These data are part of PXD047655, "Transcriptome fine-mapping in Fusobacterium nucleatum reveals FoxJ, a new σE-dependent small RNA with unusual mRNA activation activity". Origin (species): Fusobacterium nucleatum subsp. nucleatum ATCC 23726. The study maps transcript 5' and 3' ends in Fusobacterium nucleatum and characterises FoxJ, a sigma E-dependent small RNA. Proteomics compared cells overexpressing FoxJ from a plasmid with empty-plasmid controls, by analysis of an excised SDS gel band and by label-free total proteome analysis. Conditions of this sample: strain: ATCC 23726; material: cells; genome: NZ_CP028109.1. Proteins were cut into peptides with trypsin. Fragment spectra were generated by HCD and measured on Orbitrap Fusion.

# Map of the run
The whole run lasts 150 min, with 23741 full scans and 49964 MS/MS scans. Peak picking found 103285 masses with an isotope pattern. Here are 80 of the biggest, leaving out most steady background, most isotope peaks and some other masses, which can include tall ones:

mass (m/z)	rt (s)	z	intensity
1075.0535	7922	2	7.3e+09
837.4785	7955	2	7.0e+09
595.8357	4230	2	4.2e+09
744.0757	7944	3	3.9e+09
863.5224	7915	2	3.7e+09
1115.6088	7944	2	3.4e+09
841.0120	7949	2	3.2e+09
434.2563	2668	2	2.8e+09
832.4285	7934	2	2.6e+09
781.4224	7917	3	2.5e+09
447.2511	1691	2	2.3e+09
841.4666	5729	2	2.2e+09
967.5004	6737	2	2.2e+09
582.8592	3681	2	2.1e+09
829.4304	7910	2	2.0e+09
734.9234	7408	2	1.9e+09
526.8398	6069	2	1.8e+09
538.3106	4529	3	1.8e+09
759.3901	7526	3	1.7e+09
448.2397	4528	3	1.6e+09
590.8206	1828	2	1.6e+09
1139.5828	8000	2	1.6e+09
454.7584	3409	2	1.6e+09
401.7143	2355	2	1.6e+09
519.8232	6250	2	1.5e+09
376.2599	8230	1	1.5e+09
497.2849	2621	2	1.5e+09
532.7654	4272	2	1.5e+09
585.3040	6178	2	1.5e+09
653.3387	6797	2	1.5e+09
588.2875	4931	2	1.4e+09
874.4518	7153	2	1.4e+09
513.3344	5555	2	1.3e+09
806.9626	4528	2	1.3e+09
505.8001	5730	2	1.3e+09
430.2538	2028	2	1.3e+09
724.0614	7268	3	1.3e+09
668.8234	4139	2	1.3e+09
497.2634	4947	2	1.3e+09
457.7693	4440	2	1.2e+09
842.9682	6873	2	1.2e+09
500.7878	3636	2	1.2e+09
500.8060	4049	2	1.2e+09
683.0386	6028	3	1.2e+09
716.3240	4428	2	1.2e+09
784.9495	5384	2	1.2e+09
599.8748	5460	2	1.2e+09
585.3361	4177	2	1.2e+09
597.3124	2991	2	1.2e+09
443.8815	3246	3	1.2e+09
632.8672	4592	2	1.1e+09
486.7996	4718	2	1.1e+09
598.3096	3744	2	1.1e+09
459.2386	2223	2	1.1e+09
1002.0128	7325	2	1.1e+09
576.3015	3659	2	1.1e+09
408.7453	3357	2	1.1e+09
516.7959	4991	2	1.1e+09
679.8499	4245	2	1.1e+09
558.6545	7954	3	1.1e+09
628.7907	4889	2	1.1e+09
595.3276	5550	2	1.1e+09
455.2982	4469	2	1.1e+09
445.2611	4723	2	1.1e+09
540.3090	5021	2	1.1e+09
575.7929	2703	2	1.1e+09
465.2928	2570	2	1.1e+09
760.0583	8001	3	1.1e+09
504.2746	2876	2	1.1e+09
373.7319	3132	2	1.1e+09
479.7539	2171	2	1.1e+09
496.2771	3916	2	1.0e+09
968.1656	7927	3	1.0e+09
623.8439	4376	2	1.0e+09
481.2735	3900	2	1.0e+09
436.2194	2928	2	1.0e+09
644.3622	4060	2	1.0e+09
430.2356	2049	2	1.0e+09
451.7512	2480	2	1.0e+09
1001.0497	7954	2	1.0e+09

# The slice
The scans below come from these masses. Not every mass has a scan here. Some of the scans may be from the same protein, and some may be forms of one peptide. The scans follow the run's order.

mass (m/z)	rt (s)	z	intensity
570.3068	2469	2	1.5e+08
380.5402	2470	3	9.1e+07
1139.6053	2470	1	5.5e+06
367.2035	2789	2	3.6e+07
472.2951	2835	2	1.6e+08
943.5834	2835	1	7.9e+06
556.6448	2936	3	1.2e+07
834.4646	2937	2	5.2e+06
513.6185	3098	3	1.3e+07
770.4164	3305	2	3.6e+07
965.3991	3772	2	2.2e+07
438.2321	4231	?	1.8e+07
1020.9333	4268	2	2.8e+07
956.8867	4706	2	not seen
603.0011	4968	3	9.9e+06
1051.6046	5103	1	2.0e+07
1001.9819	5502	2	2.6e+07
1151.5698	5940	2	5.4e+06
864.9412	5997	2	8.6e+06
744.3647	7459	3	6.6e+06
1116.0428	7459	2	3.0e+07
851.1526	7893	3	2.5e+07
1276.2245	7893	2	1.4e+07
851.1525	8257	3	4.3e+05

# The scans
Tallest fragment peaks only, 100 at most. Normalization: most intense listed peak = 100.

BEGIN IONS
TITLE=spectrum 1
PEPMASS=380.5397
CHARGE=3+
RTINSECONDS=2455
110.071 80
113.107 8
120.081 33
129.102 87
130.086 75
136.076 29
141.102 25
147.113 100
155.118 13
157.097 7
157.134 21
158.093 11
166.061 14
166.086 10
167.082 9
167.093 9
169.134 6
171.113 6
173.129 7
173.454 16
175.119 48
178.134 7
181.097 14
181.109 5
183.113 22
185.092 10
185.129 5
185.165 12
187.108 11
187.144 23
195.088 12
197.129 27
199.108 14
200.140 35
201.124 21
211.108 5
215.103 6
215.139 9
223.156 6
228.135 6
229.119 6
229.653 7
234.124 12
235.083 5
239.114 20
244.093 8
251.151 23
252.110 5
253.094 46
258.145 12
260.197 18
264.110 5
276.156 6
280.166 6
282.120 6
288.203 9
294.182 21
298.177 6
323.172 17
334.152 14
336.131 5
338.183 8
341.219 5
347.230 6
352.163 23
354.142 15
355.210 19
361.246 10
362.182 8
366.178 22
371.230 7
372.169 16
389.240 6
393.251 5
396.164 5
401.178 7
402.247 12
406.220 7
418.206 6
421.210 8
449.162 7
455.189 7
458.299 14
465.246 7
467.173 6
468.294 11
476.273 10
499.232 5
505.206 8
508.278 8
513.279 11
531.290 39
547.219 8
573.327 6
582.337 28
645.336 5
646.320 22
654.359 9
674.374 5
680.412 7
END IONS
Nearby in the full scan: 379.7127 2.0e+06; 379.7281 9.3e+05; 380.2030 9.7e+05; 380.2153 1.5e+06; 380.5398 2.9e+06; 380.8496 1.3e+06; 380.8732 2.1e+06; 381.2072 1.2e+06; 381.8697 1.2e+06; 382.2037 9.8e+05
Hits:
1. NLTHDTPTIK - high
Source protein: Oxidoreductase, 2-nitropropane dioxygenase family protein (HMPREF0397_0307, D5RAS2)
Annotation: 147.11: y1, 260.20: y2, 361.25: y3, 458.30: y4, 229.65: y4(2+), 674.37: y6, 406.22: y7(2+), 228.14: b2, 129.10: y1-18, 130.09: y1-17, 211.11: b2-17, 200.14: a2, 336.13: THD-18 internal, 354.14: THD internal, 455.19: THDT internal, 110.07: H immonium

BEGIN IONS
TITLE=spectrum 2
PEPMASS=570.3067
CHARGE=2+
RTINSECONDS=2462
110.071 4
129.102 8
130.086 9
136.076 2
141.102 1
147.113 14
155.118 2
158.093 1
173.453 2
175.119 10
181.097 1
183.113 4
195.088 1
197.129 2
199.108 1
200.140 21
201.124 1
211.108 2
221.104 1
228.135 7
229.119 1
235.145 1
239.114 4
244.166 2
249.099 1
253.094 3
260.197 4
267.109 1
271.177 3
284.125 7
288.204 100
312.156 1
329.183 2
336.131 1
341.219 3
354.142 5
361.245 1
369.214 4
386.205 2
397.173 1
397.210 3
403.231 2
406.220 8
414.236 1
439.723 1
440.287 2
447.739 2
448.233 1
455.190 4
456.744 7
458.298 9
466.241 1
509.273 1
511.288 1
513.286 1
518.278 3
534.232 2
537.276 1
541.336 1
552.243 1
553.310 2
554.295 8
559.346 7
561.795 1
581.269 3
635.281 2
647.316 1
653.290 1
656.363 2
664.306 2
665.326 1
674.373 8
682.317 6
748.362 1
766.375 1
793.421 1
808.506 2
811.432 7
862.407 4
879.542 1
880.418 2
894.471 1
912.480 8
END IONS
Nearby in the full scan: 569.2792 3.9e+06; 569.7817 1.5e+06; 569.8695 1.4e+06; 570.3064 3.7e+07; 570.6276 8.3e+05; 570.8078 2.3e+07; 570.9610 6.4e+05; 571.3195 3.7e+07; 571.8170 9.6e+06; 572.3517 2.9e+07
Same neutral mass as scan 1, at another charge and at about the same time. Recurring here: that scan's b2, y1, y2, y3, y4, y6 and y7(2+).
Hits:
1. NLTHDTPTIK - high
Source protein: Oxidoreductase, 2-nitropropane dioxygenase family protein (HMPREF0397_0307, D5RAS2)
Annotation: 147.11: y1, 260.20: y2, 361.25: y3, 458.30: y4, 559.35: y5, 674.37: y6, 811.43: y7, 406.22: y7(2+), 912.48: y8, 456.74: y8(2+), 513.29: y9(2+), 228.14: b2, 329.18: b3, 466.24: b4, 581.27: b5, 682.32: b6, 880.42: b8, 129.10: y1-18, 130.09: y1-17, 440.29: y4-18, 541.34: y5-18, 656.36: y6-18, 793.42: y7-18, 397.21: y7-18(2+), 894.47: y8-18, 447.74: y8-18(2+), 211.11: b2-17, 312.16: b3-17, 448.23: b4-18, 664.31: b6-18, 862.41: b8-18, 200.14: a2, 561.80: precursor-17(2+), 181.10: TP-18 internal, 199.11: TP internal, 221.10: TH-18 internal, 239.11: TH internal, 253.09: HD internal, 336.13: THD-18 internal, 354.14: THD internal, 455.19: THDT internal, 110.07: H immonium

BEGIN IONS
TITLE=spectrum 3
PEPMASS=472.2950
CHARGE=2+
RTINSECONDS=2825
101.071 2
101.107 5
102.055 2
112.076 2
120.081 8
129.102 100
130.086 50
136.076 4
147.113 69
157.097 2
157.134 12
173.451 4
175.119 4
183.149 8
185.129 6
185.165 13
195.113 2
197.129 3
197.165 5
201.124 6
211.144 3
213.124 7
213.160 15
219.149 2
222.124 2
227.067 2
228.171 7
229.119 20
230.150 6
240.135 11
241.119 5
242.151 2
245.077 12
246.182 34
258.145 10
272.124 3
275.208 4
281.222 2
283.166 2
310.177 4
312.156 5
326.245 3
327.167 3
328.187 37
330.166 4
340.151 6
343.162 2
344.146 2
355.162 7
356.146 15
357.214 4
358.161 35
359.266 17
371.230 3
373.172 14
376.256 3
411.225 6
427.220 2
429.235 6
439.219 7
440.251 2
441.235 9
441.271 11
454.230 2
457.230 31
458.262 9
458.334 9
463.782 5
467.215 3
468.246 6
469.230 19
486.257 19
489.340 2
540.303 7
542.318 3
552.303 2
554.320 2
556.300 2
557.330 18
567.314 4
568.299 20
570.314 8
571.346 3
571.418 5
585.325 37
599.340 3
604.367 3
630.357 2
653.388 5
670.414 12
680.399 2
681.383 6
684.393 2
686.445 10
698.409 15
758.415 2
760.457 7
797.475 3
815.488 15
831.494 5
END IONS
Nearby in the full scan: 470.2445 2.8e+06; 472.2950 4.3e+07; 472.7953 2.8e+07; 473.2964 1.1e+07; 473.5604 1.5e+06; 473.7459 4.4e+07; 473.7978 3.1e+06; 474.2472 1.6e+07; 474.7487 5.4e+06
Hits:
1. KEDIVIVK - high
Source protein: Oxidoreductase, 2-nitropropane dioxygenase family protein (HMPREF0397_0307, D5RAS2)
Annotation: 147.11: y1, 246.18: y2, 359.27: y3, 458.33: y4, 571.42: y5, 686.45: y6, 815.49: y7, 258.15: b2, 373.17: b3, 486.26: b4, 585.33: b5, 698.41: b6, 797.48: b7, 129.10: y1-18, 130.09: y1-17, 228.17: y2-18, 240.14: b2-18, 241.12: b2-17, 355.16: b3-18, 356.15: b3-17, 468.25: b4-18, 469.23: b4-17, 567.31: b5-18, 568.30: b5-17, 680.40: b6-18, 681.38: b6-17, 101.11: a1, 230.15: a2, 458.26: a4, 557.33: a5, 670.41: a6, 463.78: precursor-17(2+), 185.17: IV-28 internal, 201.12: DI-28 internal, 213.16: IV internal, 227.07: ED-18 internal, 229.12: DI internal, 245.08: ED internal, 326.25: IVI internal, 328.19: DIV internal, 340.15: EDI-18 internal, 358.16: EDI internal, 441.27: DIVI internal, 457.23: EDIV internal, 102.06: E immonium

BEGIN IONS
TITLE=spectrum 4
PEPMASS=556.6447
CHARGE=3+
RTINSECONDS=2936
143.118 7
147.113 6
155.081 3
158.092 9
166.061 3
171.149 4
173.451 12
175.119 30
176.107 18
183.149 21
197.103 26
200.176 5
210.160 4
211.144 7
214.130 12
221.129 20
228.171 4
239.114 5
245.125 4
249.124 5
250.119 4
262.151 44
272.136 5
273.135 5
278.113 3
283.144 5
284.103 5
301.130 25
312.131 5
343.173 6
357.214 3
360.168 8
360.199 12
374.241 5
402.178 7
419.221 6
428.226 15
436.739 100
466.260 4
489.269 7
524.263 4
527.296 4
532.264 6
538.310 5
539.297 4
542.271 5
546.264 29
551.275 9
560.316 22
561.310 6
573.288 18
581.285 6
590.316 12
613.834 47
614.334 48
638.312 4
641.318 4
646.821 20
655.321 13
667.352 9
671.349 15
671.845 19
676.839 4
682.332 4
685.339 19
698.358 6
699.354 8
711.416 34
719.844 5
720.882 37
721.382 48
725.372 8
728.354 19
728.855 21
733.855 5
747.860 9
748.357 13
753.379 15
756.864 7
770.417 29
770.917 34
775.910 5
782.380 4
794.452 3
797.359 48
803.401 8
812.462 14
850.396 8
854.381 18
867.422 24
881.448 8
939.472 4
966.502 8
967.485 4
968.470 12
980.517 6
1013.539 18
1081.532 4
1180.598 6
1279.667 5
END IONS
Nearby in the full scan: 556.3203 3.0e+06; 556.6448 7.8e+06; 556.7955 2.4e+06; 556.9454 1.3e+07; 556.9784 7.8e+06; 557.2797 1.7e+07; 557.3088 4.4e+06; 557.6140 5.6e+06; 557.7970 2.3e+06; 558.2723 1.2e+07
Hits:
1. KVVN(+0.98)GRPIGADALNSR - fairly high
Source protein: Oxidoreductase, 2-nitropropane dioxygenase family protein (HMPREF0397_0307, D5RAS2)
Annotation: 175.12: y1, 262.15: y2, 560.32: y5, 803.40: y8, 1013.54: y10, 613.83: y12(2+), 671.35: y13(2+), 720.88: y14(2+), 770.42: y15(2+), 228.17: b2, 158.09: y1-17, 245.13: y2-17, 210.16: b2-18, 211.14: b2-17, 200.18: a2, 428.23: VN(+0.98)GR internal, 614.33: y12(2+) isotope, 671.85: y13(2+) isotope, 721.38: y14(2+) isotope, 770.92: y15(2+) isotope

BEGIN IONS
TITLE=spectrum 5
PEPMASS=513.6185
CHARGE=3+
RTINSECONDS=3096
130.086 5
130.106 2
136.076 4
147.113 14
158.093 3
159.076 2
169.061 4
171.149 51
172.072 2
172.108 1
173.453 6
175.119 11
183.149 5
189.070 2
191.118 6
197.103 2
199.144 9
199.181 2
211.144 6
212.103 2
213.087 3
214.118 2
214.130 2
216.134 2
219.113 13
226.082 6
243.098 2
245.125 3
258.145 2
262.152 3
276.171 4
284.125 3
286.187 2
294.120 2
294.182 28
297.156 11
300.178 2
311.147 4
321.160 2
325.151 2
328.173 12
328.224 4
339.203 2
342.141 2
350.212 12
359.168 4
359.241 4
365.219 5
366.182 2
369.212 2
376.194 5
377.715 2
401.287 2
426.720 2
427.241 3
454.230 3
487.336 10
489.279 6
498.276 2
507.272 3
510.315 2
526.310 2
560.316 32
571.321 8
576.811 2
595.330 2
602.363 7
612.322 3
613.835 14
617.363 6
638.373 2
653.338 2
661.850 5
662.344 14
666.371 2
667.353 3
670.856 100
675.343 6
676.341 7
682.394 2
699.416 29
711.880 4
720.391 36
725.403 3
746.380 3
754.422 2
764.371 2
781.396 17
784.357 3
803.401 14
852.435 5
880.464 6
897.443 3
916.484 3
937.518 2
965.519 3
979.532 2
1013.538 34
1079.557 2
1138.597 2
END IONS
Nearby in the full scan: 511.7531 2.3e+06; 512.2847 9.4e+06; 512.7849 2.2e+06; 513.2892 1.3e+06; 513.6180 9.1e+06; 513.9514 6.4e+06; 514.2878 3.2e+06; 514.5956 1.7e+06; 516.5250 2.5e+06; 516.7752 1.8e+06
Relative to scan 4, the neutral mass is about 129.08 Da lighter. The peaks in common include that scan's y1, y2, y5, y8, y10 and y12(2+).
Hits:
1. VVNGRPIGADALNSR - high
Source protein: Oxidoreductase, 2-nitropropane dioxygenase family protein (HMPREF0397_0307, D5RAS2)
Annotation: 175.12: y1, 262.15: y2, 376.19: y3, 489.28: y4, 560.32: y5, 675.34: y6, 746.38: y7, 803.40: y8, 916.48: y9, 1013.54: y10, 507.27: y10(2+), 613.84: y12(2+), 670.86: y13(2+), 720.39: y14(2+), 199.14: b2, 526.31: b5, 979.53: b10, 158.09: y1-17, 245.13: y2-17, 359.17: y3-17, 576.81: y11-17(2+), 661.85: y13-18(2+), 662.34: y13-17(2+), 711.88: y14-17(2+), 171.15: a2, 172.07: NG internal, 183.15: PI-28 internal, 211.14: PI internal, 214.12: VN internal, 214.13: GR internal, 328.17: NGR internal, 339.20: PIGA internal, 427.24: VNGR internal, 454.23: PIGAD internal

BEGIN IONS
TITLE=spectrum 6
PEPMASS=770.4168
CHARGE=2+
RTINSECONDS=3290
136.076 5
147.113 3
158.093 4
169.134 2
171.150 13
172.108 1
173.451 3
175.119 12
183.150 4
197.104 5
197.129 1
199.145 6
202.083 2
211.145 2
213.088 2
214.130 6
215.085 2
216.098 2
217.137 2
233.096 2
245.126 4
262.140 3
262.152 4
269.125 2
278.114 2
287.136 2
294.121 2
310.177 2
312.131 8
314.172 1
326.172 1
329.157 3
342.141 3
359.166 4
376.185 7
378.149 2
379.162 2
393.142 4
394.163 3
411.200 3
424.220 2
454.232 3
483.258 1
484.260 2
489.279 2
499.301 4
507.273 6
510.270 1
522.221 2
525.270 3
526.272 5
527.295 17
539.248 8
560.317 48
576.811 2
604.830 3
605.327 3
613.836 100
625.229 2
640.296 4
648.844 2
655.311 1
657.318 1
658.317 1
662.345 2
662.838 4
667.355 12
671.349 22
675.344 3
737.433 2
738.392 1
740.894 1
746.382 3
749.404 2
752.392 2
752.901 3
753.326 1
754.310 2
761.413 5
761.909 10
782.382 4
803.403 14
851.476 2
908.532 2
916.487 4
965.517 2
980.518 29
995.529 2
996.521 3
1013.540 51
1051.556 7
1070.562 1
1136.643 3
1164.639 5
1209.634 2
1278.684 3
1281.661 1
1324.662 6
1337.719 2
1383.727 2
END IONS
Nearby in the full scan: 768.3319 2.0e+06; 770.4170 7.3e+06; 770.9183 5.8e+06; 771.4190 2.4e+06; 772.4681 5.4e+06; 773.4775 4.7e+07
Compared with scan 5, this peptide measures about 0.99 Da heavier. The peaks in common include that scan's y5, y6, y7, y8, y9, y10, y10(2+) and y12(2+). Shifted by that mass, divided by the ion's charge: that scan's b5 to 527.30, b10 to 980.52, y13(2+) to 671.35.
Hits:
1. VVN(+0.98)GRPIGADALNSR - high
Source protein: Oxidoreductase, 2-nitropropane dioxygenase family protein (HMPREF0397_0307, D5RAS2)
Annotation: 175.12: y1, 262.15: y2, 489.28: y4, 560.32: y5, 675.34: y6, 746.38: y7, 803.40: y8, 916.49: y9, 1013.54: y10, 507.27: y10(2+), 613.84: y12(2+), 671.35: y13(2+), 199.15: b2, 314.17: b3, 527.30: b5, 737.43: b7, 980.52: b10, 1051.56: b11, 1164.64: b12, 1278.68: b13, 158.09: y1-17, 245.13: y2-17, 359.17: y3-17, 658.32: y6-17, 995.53: y10-18, 996.52: y10-17, 576.81: y11-17(2+), 1209.63: y12-17, 604.83: y12-18(2+), 605.33: y12-17(2+), 1324.66: y13-17, 662.35: y13-18(2+), 662.84: y13-17(2+), 510.27: b5-17, 171.15: a2, 499.30: a5, 1136.64: a12, 761.41: precursor-18(2+), 761.91: precursor-17(2+), 183.15: PI-28 internal, 202.08: NS internal, 211.15: PI internal, 214.13: GR internal, 329.16: N(+0.98)GR internal, 454.23: PIGAD internal, 525.27: PIGADA internal

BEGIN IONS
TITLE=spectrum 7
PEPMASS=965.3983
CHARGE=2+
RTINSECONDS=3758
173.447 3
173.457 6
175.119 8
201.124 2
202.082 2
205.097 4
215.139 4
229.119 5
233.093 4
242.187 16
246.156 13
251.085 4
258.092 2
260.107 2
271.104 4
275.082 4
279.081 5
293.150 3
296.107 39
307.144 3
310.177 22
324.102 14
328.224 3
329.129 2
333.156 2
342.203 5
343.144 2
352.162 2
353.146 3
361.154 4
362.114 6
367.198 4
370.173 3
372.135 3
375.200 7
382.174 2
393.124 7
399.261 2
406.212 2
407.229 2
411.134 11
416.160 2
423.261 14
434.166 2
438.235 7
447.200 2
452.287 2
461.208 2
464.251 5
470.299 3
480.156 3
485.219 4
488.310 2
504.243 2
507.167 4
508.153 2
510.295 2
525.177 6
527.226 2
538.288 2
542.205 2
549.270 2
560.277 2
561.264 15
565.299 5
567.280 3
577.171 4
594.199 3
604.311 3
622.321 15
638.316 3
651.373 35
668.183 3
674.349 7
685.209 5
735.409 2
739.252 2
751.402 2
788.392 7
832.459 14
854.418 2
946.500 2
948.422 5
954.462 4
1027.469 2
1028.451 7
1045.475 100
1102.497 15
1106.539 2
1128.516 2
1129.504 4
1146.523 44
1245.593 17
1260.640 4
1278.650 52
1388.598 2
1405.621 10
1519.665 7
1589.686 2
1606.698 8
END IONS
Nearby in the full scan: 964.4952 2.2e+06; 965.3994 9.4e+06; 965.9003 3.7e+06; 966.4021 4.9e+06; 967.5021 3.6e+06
Hits:
1. C(+57.02)YSNC(+57.02)VTPC(+57.02)NLGEEAR - high
Source protein: Oxidoreductase, 2-nitropropane dioxygenase family protein (HMPREF0397_0307, D5RAS2)
Annotation: 175.12: y1, 246.16: y2, 375.20: y3, 504.24: y4, 561.26: y5, 674.35: y6, 788.39: y7, 948.42: y8, 1045.48: y9, 1146.52: y10, 1245.59: y11, 1405.62: y12, 1519.67: y13, 1606.70: y14, 324.10: b2, 411.13: b3, 525.18: b4, 685.21: b5, 1027.47: y9-18, 1028.45: y9-17, 1128.52: y10-18, 1129.50: y10-17, 1388.60: y12-17, 1589.69: y14-17, 393.12: b3-18, 507.17: b4-18, 508.15: b4-17, 668.18: b5-17, 296.11: a2, 201.12: VT internal, 202.08: SN internal, 258.09: PC(+57.02) internal, 260.11: C(+57.02)V internal, 275.08: NC(+57.02) internal, 343.14: C(+57.02)VT-18 internal, 361.15: C(+57.02)VT internal, 362.11: SNC(+57.02) internal, 372.14: PC(+57.02)N internal, 485.22: PC(+57.02)NL internal

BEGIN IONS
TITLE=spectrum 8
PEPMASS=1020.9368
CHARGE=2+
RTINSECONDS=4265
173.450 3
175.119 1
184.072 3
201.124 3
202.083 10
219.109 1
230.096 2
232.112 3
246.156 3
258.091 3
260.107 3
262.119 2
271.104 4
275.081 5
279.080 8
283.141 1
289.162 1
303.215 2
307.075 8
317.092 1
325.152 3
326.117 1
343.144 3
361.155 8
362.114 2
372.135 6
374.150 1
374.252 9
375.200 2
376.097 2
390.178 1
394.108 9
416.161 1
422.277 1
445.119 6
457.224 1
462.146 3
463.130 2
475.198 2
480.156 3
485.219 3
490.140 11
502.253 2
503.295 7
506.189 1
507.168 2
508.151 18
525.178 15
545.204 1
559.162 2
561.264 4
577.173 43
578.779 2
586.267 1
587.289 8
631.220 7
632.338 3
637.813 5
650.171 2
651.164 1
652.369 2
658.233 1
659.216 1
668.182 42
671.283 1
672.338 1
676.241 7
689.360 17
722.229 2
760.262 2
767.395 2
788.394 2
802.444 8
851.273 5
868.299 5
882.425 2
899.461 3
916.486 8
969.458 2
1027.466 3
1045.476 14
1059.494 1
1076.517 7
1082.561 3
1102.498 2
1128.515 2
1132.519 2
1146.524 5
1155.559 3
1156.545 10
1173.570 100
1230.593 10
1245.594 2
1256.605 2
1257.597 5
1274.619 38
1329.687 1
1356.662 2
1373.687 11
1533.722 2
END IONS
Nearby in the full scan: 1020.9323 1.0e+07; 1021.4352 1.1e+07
Hits:
1. C(+39.99)YSNC(+57.02)VTPC(+57.02)NLGEEARK - medium
Source protein: Oxidoreductase, 2-nitropropane dioxygenase family protein (HMPREF0397_0307, D5RAS2), if the peptide is right
Annotation: 303.22: y2, 374.25: y3, 503.30: y4, 632.34: y5, 689.36: y6, 802.44: y7, 916.49: y8, 1076.52: y9, 1173.57: y10, 587.29: y10(2+), 1274.62: y11, 637.81: y11(2+), 1373.69: y12, 1533.72: y13, 307.08: b2, 394.11: b3, 508.15: b4, 668.18: b5, 868.30: b7, 672.34: y6-17, 899.46: y8-17, 1059.49: y9-17, 1155.56: y10-18, 1156.55: y10-17, 578.78: y10-17(2+), 1256.61: y11-18, 1257.60: y11-17, 1356.66: y12-17, 376.10: b3-18, 490.14: b4-18, 650.17: b5-18, 851.27: b7-17, 279.08: a2, 480.16: a4, 184.07: SN-18 internal, 201.12: VT internal, 202.08: SN internal, 230.10: PC(+57.02)-28 internal, 232.11: C(+57.02)V-28 internal, 258.09: PC(+57.02) internal, 260.11: C(+57.02)V internal, 275.08: NC(+57.02) internal, 343.14: C(+57.02)VT-18 internal, 361.16: C(+57.02)VT internal, 362.11: SNC(+57.02) internal, 372.14: PC(+57.02)N internal, 374.15: NC(+57.02)V internal, 475.20: NC(+57.02)VT internal, 485.22: PC(+57.02)NL internal, 525.18: YSNC(+57.02) internal, 671.28: PC(+57.02)NLGE internal

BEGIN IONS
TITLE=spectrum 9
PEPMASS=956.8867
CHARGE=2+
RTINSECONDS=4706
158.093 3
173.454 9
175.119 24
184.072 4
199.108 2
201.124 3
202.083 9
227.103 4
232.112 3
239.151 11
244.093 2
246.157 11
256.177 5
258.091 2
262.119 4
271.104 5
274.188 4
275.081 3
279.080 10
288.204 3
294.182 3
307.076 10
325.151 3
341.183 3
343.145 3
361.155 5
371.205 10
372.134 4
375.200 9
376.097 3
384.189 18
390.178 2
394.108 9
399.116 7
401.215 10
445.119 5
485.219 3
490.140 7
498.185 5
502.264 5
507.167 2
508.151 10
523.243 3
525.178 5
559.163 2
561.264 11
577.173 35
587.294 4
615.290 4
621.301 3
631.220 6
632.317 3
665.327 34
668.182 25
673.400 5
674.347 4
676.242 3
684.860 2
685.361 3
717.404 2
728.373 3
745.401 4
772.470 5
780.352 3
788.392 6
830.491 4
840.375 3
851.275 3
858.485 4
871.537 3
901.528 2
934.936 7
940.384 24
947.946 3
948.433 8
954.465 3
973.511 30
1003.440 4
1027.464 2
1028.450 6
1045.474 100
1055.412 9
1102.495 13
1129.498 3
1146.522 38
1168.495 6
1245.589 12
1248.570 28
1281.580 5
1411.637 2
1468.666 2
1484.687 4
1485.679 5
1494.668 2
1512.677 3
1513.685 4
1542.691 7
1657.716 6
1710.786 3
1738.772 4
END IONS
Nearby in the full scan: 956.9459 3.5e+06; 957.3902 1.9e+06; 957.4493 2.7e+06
Relative to scan 7, this peptide measures about 17.02 Da lighter. The peaks in common include scan 7's y2, y3, y5, y6, y7, y9, y10 and y11. Moved by the same mass: that scan's b2 to 307.08, b3 to 394.11, b4 to 508.15, b5 to 668.18.
Hits:
1. C(+39.99)YSNC(+57.02)VTPC(+57.02)NLGEEAR - medium
Source protein: Oxidoreductase, 2-nitropropane dioxygenase family protein (HMPREF0397_0307, D5RAS2), if the peptide is right
Annotation: 175.12: y1, 246.16: y2, 375.20: y3, 561.26: y5, 674.35: y6, 788.39: y7, 1045.47: y9, 523.24: y9(2+), 1146.52: y10, 1245.59: y11, 307.08: b2, 394.11: b3, 508.15: b4, 668.18: b5, 158.09: y1-17, 1027.46: y9-18, 1028.45: y9-17, 1129.50: y10-17, 376.10: b3-18, 490.14: b4-18, 851.28: b7-17, 279.08: a2, 343.15: C(+57.02)VT-18 internal, 361.16: C(+57.02)VT internal, 372.13: PC(+57.02)N internal, 485.22: PC(+57.02)NL internal, 525.18: YSNC(+57.02) internal

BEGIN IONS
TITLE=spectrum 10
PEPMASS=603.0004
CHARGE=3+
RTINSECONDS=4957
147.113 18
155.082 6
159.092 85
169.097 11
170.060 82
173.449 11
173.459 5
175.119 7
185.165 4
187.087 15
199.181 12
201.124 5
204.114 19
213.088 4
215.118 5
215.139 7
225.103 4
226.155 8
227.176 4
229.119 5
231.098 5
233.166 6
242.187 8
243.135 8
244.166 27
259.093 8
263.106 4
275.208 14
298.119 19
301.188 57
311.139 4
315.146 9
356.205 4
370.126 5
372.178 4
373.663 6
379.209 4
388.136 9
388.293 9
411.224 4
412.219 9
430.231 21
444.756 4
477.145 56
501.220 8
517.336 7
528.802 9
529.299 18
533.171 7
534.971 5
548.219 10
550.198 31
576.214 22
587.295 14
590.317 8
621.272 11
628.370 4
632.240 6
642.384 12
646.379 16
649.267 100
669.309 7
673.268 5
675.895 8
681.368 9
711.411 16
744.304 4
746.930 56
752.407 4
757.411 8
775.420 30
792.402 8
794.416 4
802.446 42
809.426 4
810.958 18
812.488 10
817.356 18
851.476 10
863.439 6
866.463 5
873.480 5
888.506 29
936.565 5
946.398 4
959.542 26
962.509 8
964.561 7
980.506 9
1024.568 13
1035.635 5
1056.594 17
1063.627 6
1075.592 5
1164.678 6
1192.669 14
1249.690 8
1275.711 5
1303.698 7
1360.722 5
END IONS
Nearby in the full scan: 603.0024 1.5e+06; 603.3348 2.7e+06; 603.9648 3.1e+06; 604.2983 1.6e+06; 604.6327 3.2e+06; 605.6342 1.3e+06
Hits:
1. WQAAGRLPDAVIVEGPK - high
Source protein: Oxidoreductase, 2-nitropropane dioxygenase family protein (HMPREF0397_0307, D5RAS2)
Annotation: 147.11: y1, 244.17: y2, 301.19: y3, 430.23: y4, 529.30: y5, 642.38: y6, 812.49: y8, 1024.57: y10, 675.90: y13(2+), 711.41: y14(2+), 746.93: y15(2+), 810.96: y16(2+), 315.15: b2, 226.16: y2-18, 412.22: y4-18, 802.45: y16-17(2+), 298.12: b2-17, 356.21: AAGR internal, 159.09: W immonium

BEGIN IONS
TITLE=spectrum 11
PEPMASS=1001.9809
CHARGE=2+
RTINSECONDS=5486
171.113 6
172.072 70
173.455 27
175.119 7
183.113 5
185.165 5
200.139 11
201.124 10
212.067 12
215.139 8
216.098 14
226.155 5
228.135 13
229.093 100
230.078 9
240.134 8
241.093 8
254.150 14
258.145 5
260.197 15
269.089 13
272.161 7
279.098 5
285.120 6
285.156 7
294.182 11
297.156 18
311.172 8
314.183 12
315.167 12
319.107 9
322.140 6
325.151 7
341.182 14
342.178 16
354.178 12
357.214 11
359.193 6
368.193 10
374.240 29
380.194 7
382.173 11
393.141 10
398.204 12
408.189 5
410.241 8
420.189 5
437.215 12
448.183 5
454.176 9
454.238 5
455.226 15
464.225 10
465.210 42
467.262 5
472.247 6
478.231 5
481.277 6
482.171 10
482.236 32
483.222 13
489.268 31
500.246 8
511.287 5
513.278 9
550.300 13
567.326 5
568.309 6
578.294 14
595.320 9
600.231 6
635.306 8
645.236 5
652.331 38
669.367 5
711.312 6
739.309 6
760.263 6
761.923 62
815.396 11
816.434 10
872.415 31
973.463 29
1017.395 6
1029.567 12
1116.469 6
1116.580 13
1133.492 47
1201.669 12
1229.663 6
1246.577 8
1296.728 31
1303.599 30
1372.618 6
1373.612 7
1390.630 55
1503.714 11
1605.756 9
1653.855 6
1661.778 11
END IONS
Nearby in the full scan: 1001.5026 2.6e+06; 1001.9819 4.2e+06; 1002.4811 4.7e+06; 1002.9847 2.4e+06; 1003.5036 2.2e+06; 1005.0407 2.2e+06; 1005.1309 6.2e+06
Hits:
1. NGGLGTISGIC(+57.02)TGYYDNLK - high
Source protein: Oxidoreductase, 2-nitropropane dioxygenase family protein (HMPREF0397_0307, D5RAS2)
Annotation: 260.20: y2, 374.24: y3, 489.27: y4, 652.33: y5, 815.40: y6, 872.42: y7, 973.46: y8, 1133.49: y9, 1246.58: y10, 1303.60: y11, 1390.63: y12, 1503.71: y13, 1661.78: y15, 172.07: b2, 229.09: b3, 342.18: b4, 500.25: b6, 357.21: y3-17, 635.31: y5-17, 1116.47: y9-17, 1372.62: y12-18, 1373.61: y12-17, 212.07: b3-17, 325.15: b4-17, 382.17: b5-17, 482.24: b6-18, 483.22: b6-17, 595.32: b7-18, 314.18: a4, 171.11: GL internal, 183.11: IS-18 internal, 200.14: NL-28 internal, 201.12: IS internal, 215.14: TI internal, 228.14: NL internal, 230.08: DN internal, 240.13: ISG-18 internal, 254.15: LGT-18 internal, 258.15: ISG internal, 272.16: LGT internal, 279.10: YD internal, 285.16: GGLG internal, 319.11: C(+57.02)TG internal, 322.14: TGY internal, 359.19: GTIS internal, 393.14: YDN internal, 482.17: C(+57.02)TGY internal

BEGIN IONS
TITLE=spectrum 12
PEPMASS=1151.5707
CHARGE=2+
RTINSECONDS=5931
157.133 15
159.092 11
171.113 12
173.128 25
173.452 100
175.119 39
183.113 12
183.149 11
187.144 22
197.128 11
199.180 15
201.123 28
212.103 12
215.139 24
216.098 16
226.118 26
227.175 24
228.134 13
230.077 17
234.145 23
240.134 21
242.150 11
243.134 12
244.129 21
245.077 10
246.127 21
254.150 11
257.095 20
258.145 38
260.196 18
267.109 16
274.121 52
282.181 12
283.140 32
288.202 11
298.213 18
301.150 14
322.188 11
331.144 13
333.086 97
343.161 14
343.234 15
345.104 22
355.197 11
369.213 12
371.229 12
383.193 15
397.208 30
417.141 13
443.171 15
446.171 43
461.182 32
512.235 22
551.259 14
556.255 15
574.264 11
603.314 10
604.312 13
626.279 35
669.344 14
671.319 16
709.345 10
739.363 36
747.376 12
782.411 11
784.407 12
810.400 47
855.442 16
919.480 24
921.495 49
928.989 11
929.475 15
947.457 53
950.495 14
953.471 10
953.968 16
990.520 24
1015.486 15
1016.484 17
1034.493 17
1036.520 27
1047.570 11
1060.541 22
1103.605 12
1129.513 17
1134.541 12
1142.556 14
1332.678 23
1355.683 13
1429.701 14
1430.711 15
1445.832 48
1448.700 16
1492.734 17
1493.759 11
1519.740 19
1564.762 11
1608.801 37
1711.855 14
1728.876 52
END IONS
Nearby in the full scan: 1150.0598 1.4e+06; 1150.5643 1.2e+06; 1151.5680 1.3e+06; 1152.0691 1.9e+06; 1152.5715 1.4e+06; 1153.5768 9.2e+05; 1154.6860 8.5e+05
Hits:
1. IC(+57.02)GDKPLAC(+57.02)NILHALNDYSK - low
2. IC(+57.02)GDKPLAC(+57.02)NILHAINDYSK - low
Mass alone cannot separate the I and L versions.
Source protein: Oxidoreductase, 2-nitropropane dioxygenase family protein (HMPREF0397_0307, D5RAS2)
Annotation under the best match: 234.15: y2, 397.21: y3, 512.24: y4, 626.28: y5, 739.36: y6, 810.40: y7, 947.46: y8, 1060.54: y9, 1728.88: y15, 928.99: y16(2+), 274.12: b2, 331.14: b3, 446.17: b4, 574.26: b5, 671.32: b6, 784.41: b7, 855.44: b8, 1129.51: b10, 1355.68: b12, 1492.73: b13, 953.47: b17(2+), 1429.70: y12-18, 1711.86: y15-17, 556.26: b5-18, 669.34: b12-18(2+), 246.13: a2, 1142.56: precursor-18(2+), 282.18: PLA internal, 301.15: GDK internal, 322.19: LHA internal, 333.09: C(+57.02)GD internal, 343.16: LND internal, 461.18: C(+57.02)GDK internal, 953.97: b17(2+) isotope, 1430.71: y12-18 isotope

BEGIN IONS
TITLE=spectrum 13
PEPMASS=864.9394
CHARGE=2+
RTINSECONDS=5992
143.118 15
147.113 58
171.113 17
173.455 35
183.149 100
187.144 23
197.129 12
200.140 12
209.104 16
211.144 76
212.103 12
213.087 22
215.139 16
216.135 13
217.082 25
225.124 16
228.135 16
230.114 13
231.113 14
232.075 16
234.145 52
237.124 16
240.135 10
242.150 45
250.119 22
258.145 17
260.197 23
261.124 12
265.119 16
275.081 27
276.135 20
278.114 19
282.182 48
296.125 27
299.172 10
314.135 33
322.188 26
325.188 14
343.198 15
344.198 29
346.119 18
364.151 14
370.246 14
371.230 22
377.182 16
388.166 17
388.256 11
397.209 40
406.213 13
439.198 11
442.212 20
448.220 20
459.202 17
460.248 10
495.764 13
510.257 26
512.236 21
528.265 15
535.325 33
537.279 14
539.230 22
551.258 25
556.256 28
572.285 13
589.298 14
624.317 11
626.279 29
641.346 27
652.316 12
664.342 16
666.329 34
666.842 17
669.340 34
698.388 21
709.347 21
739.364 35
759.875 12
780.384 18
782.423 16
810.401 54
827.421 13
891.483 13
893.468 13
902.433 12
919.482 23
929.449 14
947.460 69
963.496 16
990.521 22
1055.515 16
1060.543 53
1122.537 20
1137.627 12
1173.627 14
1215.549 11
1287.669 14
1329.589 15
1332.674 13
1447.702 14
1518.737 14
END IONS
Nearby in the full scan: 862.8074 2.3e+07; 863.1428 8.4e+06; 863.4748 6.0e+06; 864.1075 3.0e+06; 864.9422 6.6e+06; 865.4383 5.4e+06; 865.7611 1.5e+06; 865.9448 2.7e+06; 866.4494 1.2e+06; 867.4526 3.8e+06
Hits:
1. PLAC(+57.02)NILHALNDYSK - low
2. PLAC(+57.02)NILHAINDYSK - low
Mass alone cannot separate the I and L versions.
Source protein: Oxidoreductase, 2-nitropropane dioxygenase family protein (HMPREF0397_0307, D5RAS2)
Annotation under the best match: 147.11: y1, 234.15: y2, 397.21: y3, 512.24: y4, 626.28: y5, 739.36: y6, 810.40: y7, 947.46: y8, 1060.54: y9, 1173.63: y10, 1287.67: y11, 1447.70: y12, 1518.74: y13, 759.88: y13(2+), 211.14: b2, 282.18: b3, 442.21: b4, 556.26: b5, 669.34: b6, 782.42: b7, 919.48: b8, 460.25: b8(2+), 990.52: b9, 495.76: b9(2+), 1332.67: b12, 666.84: b12(2+), 216.14: y2-18, 929.45: y8-18, 539.23: b5-17, 652.32: b6-17, 183.15: a2, 641.35: a6, 891.48: a8, 200.14: NI-28 internal, 209.10: HA internal, 228.14: NI internal, 232.08: AC(+57.02) internal, 275.08: C(+57.02)N internal, 299.17: ALN internal, 322.19: LHA internal, 346.12: AC(+57.02)N internal, 388.17: C(+57.02)NI internal, 459.20: LAC(+57.02)N internal

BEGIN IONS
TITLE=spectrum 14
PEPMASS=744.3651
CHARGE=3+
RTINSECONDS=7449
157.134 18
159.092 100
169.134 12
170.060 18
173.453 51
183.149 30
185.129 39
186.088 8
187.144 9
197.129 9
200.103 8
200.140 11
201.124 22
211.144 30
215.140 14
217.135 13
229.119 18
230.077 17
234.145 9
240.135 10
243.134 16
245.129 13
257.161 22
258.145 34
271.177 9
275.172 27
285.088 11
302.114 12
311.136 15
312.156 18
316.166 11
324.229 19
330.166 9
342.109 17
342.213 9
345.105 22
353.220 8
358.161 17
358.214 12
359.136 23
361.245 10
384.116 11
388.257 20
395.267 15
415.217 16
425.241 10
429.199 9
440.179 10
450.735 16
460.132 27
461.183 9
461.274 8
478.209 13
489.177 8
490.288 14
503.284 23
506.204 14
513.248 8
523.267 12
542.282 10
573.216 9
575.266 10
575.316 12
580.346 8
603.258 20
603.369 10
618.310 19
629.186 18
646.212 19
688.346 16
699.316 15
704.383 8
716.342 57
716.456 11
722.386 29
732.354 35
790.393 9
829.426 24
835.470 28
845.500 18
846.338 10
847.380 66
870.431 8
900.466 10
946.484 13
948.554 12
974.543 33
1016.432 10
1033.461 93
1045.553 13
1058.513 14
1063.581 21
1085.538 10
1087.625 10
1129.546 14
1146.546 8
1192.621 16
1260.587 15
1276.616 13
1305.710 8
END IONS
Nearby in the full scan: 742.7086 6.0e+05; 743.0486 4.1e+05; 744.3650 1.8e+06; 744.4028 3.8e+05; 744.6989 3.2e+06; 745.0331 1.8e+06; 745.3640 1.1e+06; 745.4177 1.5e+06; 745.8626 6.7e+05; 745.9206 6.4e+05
Hits:
1. WGDFPIIAAGGIWDNDDIQK - high
Source protein: Oxidoreductase, 2-nitropropane dioxygenase family protein (HMPREF0397_0307, D5RAS2)
Annotation: 275.17: y2, 388.26: y3, 503.28: y4, 618.31: y5, 732.35: y6, 847.38: y7, 1033.46: y8, 1146.55: y9, 1260.59: y11, 359.14: b3, 506.20: b4, 603.26: b5, 716.34: b6, 829.43: b7, 900.47: b8, 1085.54: b11, 257.16: y2-18, 258.15: y2-17, 1016.43: y8-17, 478.21: a4, 575.27: a5, 688.35: a6, 186.09: AGG internal, 200.10: AAG internal, 324.23: PII internal, 345.11: DND internal, 358.21: FPI internal, 395.27: PIIA internal, 460.13: DNDD internal, 159.09: W immonium

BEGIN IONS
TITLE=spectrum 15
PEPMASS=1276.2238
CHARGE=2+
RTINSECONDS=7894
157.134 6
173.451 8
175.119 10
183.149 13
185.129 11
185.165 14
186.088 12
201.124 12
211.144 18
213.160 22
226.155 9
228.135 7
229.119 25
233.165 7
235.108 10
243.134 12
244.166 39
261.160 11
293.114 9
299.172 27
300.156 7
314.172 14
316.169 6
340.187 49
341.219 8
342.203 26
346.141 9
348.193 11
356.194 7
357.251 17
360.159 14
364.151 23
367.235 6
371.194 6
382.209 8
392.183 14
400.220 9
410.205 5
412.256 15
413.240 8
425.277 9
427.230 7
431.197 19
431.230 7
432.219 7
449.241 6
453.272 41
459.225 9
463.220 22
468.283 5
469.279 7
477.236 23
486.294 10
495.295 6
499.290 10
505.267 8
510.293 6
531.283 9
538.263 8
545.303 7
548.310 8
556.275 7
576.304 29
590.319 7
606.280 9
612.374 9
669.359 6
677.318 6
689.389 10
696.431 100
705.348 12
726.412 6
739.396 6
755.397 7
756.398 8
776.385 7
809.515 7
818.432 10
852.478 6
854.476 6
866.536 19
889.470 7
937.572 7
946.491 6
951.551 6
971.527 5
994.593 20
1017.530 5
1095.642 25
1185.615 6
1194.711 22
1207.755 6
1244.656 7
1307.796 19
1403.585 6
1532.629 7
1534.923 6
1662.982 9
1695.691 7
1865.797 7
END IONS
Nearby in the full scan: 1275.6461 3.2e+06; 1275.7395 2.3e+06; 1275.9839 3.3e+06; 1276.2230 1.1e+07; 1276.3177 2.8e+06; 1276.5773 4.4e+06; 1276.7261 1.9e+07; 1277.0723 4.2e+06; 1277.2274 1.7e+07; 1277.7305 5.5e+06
Hits:
1. IVEYALEAGANIIVTGAGLPLELPK - high
Source protein: Oxidoreductase, 2-nitropropane dioxygenase family protein (HMPREF0397_0307, D5RAS2)
Annotation: 244.17: y2, 357.25: y3, 486.29: y4, 696.43: y6, 809.52: y7, 866.54: y8, 937.57: y9, 994.59: y10, 1095.64: y11, 1194.71: y12, 1307.80: y13, 1534.92: y15, 1662.98: y17, 213.16: b2, 342.20: b3, 505.27: b4, 576.30: b5, 689.39: b6, 818.43: b7, 889.47: b8, 946.49: b9, 1017.53: b10, 1244.66: b12, 226.16: y2-18, 468.28: y4-18, 185.17: a2, 548.31: a5, 186.09: GAG internal, 299.17: ANI internal, 314.17: ALE internal, 340.19: PLE internal, 341.22: NII internal, 346.14: EYA-18 internal, 348.19: YAL internal, 356.19: GANI internal, 364.15: EYA internal, 371.19: LEAG internal, 392.18: VEY internal, 412.26: ANII internal, 453.27: LPLE internal, 463.22: VEYA internal, 477.24: EYAL internal

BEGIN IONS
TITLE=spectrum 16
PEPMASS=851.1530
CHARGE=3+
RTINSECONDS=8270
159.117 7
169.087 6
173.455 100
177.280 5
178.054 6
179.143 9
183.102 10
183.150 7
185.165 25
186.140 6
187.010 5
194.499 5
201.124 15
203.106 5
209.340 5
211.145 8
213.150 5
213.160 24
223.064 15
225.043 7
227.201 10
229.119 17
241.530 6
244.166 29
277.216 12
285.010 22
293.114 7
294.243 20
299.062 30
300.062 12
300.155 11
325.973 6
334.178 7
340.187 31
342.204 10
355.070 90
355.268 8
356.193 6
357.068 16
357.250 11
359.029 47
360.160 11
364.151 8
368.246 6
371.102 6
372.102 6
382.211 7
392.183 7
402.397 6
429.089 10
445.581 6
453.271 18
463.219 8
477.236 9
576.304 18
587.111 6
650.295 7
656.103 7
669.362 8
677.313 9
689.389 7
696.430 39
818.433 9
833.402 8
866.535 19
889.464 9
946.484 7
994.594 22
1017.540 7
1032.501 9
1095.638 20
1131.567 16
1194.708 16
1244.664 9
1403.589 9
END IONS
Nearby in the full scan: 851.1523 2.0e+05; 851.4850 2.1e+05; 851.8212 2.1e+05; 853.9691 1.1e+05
The same neutral mass as scan 15, at another charge, but 6 min later. The peaks in common include scan 15's b12, y2, y3, y6, y8, y10, y11 and y12.
Hits:
1. IVEYALEAGANIIVTGAGLPLELPK - high
Source protein: Oxidoreductase, 2-nitropropane dioxygenase family protein (HMPREF0397_0307, D5RAS2)
Annotation: 244.17: y2, 357.25: y3, 696.43: y6, 866.54: y8, 994.59: y10, 1095.64: y11, 1194.71: y12, 213.16: b2, 342.20: b3, 576.30: b5, 689.39: b6, 818.43: b7, 889.46: b8, 946.48: b9, 1131.57: b11, 1244.66: b12, 185.17: a2, 340.19: PLE internal, 356.19: GANI internal, 364.15: EYA internal, 392.18: VEY internal, 453.27: LPLE internal, 463.22: VEYA internal, 477.24: EYAL internal

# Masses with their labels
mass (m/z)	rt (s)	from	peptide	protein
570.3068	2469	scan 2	NLTHDTPTIK	Oxidoreductase, 2-nitropropane dioxygenase family protein (D5RAS2)
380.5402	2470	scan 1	NLTHDTPTIK	Oxidoreductase, 2-nitropropane dioxygenase family protein (D5RAS2)
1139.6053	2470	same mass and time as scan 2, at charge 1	NLTHDTPTIK	Oxidoreductase, 2-nitropropane dioxygenase family protein (D5RAS2)
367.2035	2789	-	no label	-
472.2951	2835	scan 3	KEDIVIVK	Oxidoreductase, 2-nitropropane dioxygenase family protein (D5RAS2)
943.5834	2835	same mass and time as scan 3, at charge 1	KEDIVIVK	Oxidoreductase, 2-nitropropane dioxygenase family protein (D5RAS2)
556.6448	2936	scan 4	KVVN(+0.98)GRPIGADALNSR	Oxidoreductase, 2-nitropropane dioxygenase family protein (D5RAS2)
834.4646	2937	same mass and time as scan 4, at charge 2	KVVN(+0.98)GRPIGADALNSR	Oxidoreductase, 2-nitropropane dioxygenase family protein (D5RAS2)
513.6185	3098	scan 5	VVNGRPIGADALNSR	Oxidoreductase, 2-nitropropane dioxygenase family protein (D5RAS2)
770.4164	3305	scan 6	VVN(+0.98)GRPIGADALNSR	Oxidoreductase, 2-nitropropane dioxygenase family protein (D5RAS2)
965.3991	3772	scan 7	C(+57.02)YSNC(+57.02)VTPC(+57.02)NLGEEAR	Oxidoreductase, 2-nitropropane dioxygenase family protein (D5RAS2)
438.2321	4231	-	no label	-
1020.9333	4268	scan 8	C(+39.99)YSNC(+57.02)VTPC(+57.02)NLGEEARK (uncertain)	Oxidoreductase, 2-nitropropane dioxygenase family protein (D5RAS2), if the peptide is right
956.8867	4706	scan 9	C(+39.99)YSNC(+57.02)VTPC(+57.02)NLGEEAR (uncertain)	Oxidoreductase, 2-nitropropane dioxygenase family protein (D5RAS2), if the peptide is right
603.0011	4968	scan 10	WQAAGRLPDAVIVEGPK	Oxidoreductase, 2-nitropropane dioxygenase family protein (D5RAS2)
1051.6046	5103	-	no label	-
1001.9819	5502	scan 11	NGGLGTISGIC(+57.02)TGYYDNLK	Oxidoreductase, 2-nitropropane dioxygenase family protein (D5RAS2)
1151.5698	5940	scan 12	IC(+57.02)GDKPLAC(+57.02)NILHALNDYSK (I or L uncertain)	Oxidoreductase, 2-nitropropane dioxygenase family protein (D5RAS2)
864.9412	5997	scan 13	PLAC(+57.02)NILHALNDYSK (I or L uncertain)	Oxidoreductase, 2-nitropropane dioxygenase family protein (D5RAS2)
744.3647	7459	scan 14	WGDFPIIAAGGIWDNDDIQK	Oxidoreductase, 2-nitropropane dioxygenase family protein (D5RAS2)
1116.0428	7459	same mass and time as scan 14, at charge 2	WGDFPIIAAGGIWDNDDIQK	Oxidoreductase, 2-nitropropane dioxygenase family protein (D5RAS2)
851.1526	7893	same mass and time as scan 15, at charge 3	IVEYALEAGANIIVTGAGLPLELPK	Oxidoreductase, 2-nitropropane dioxygenase family protein (D5RAS2)
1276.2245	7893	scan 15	IVEYALEAGANIIVTGAGLPLELPK	Oxidoreductase, 2-nitropropane dioxygenase family protein (D5RAS2)
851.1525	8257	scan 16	IVEYALEAGANIIVTGAGLPLELPK	Oxidoreductase, 2-nitropropane dioxygenase family protein (D5RAS2)

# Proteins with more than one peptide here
- Scans 1, 2, 3, 4, 5, 6, 7, 10, 11, 12, 13, 14, 15 and 16: 11 peptides of Oxidoreductase, 2-nitropropane dioxygenase family protein (HMPREF0397_0307, D5RAS2). These scans cover residues 39-57, 61-76, 89-133, 160-176, 209-228, 264-271 and 288-313 of its 382 residues. Scans 8 and 9 may belong here too.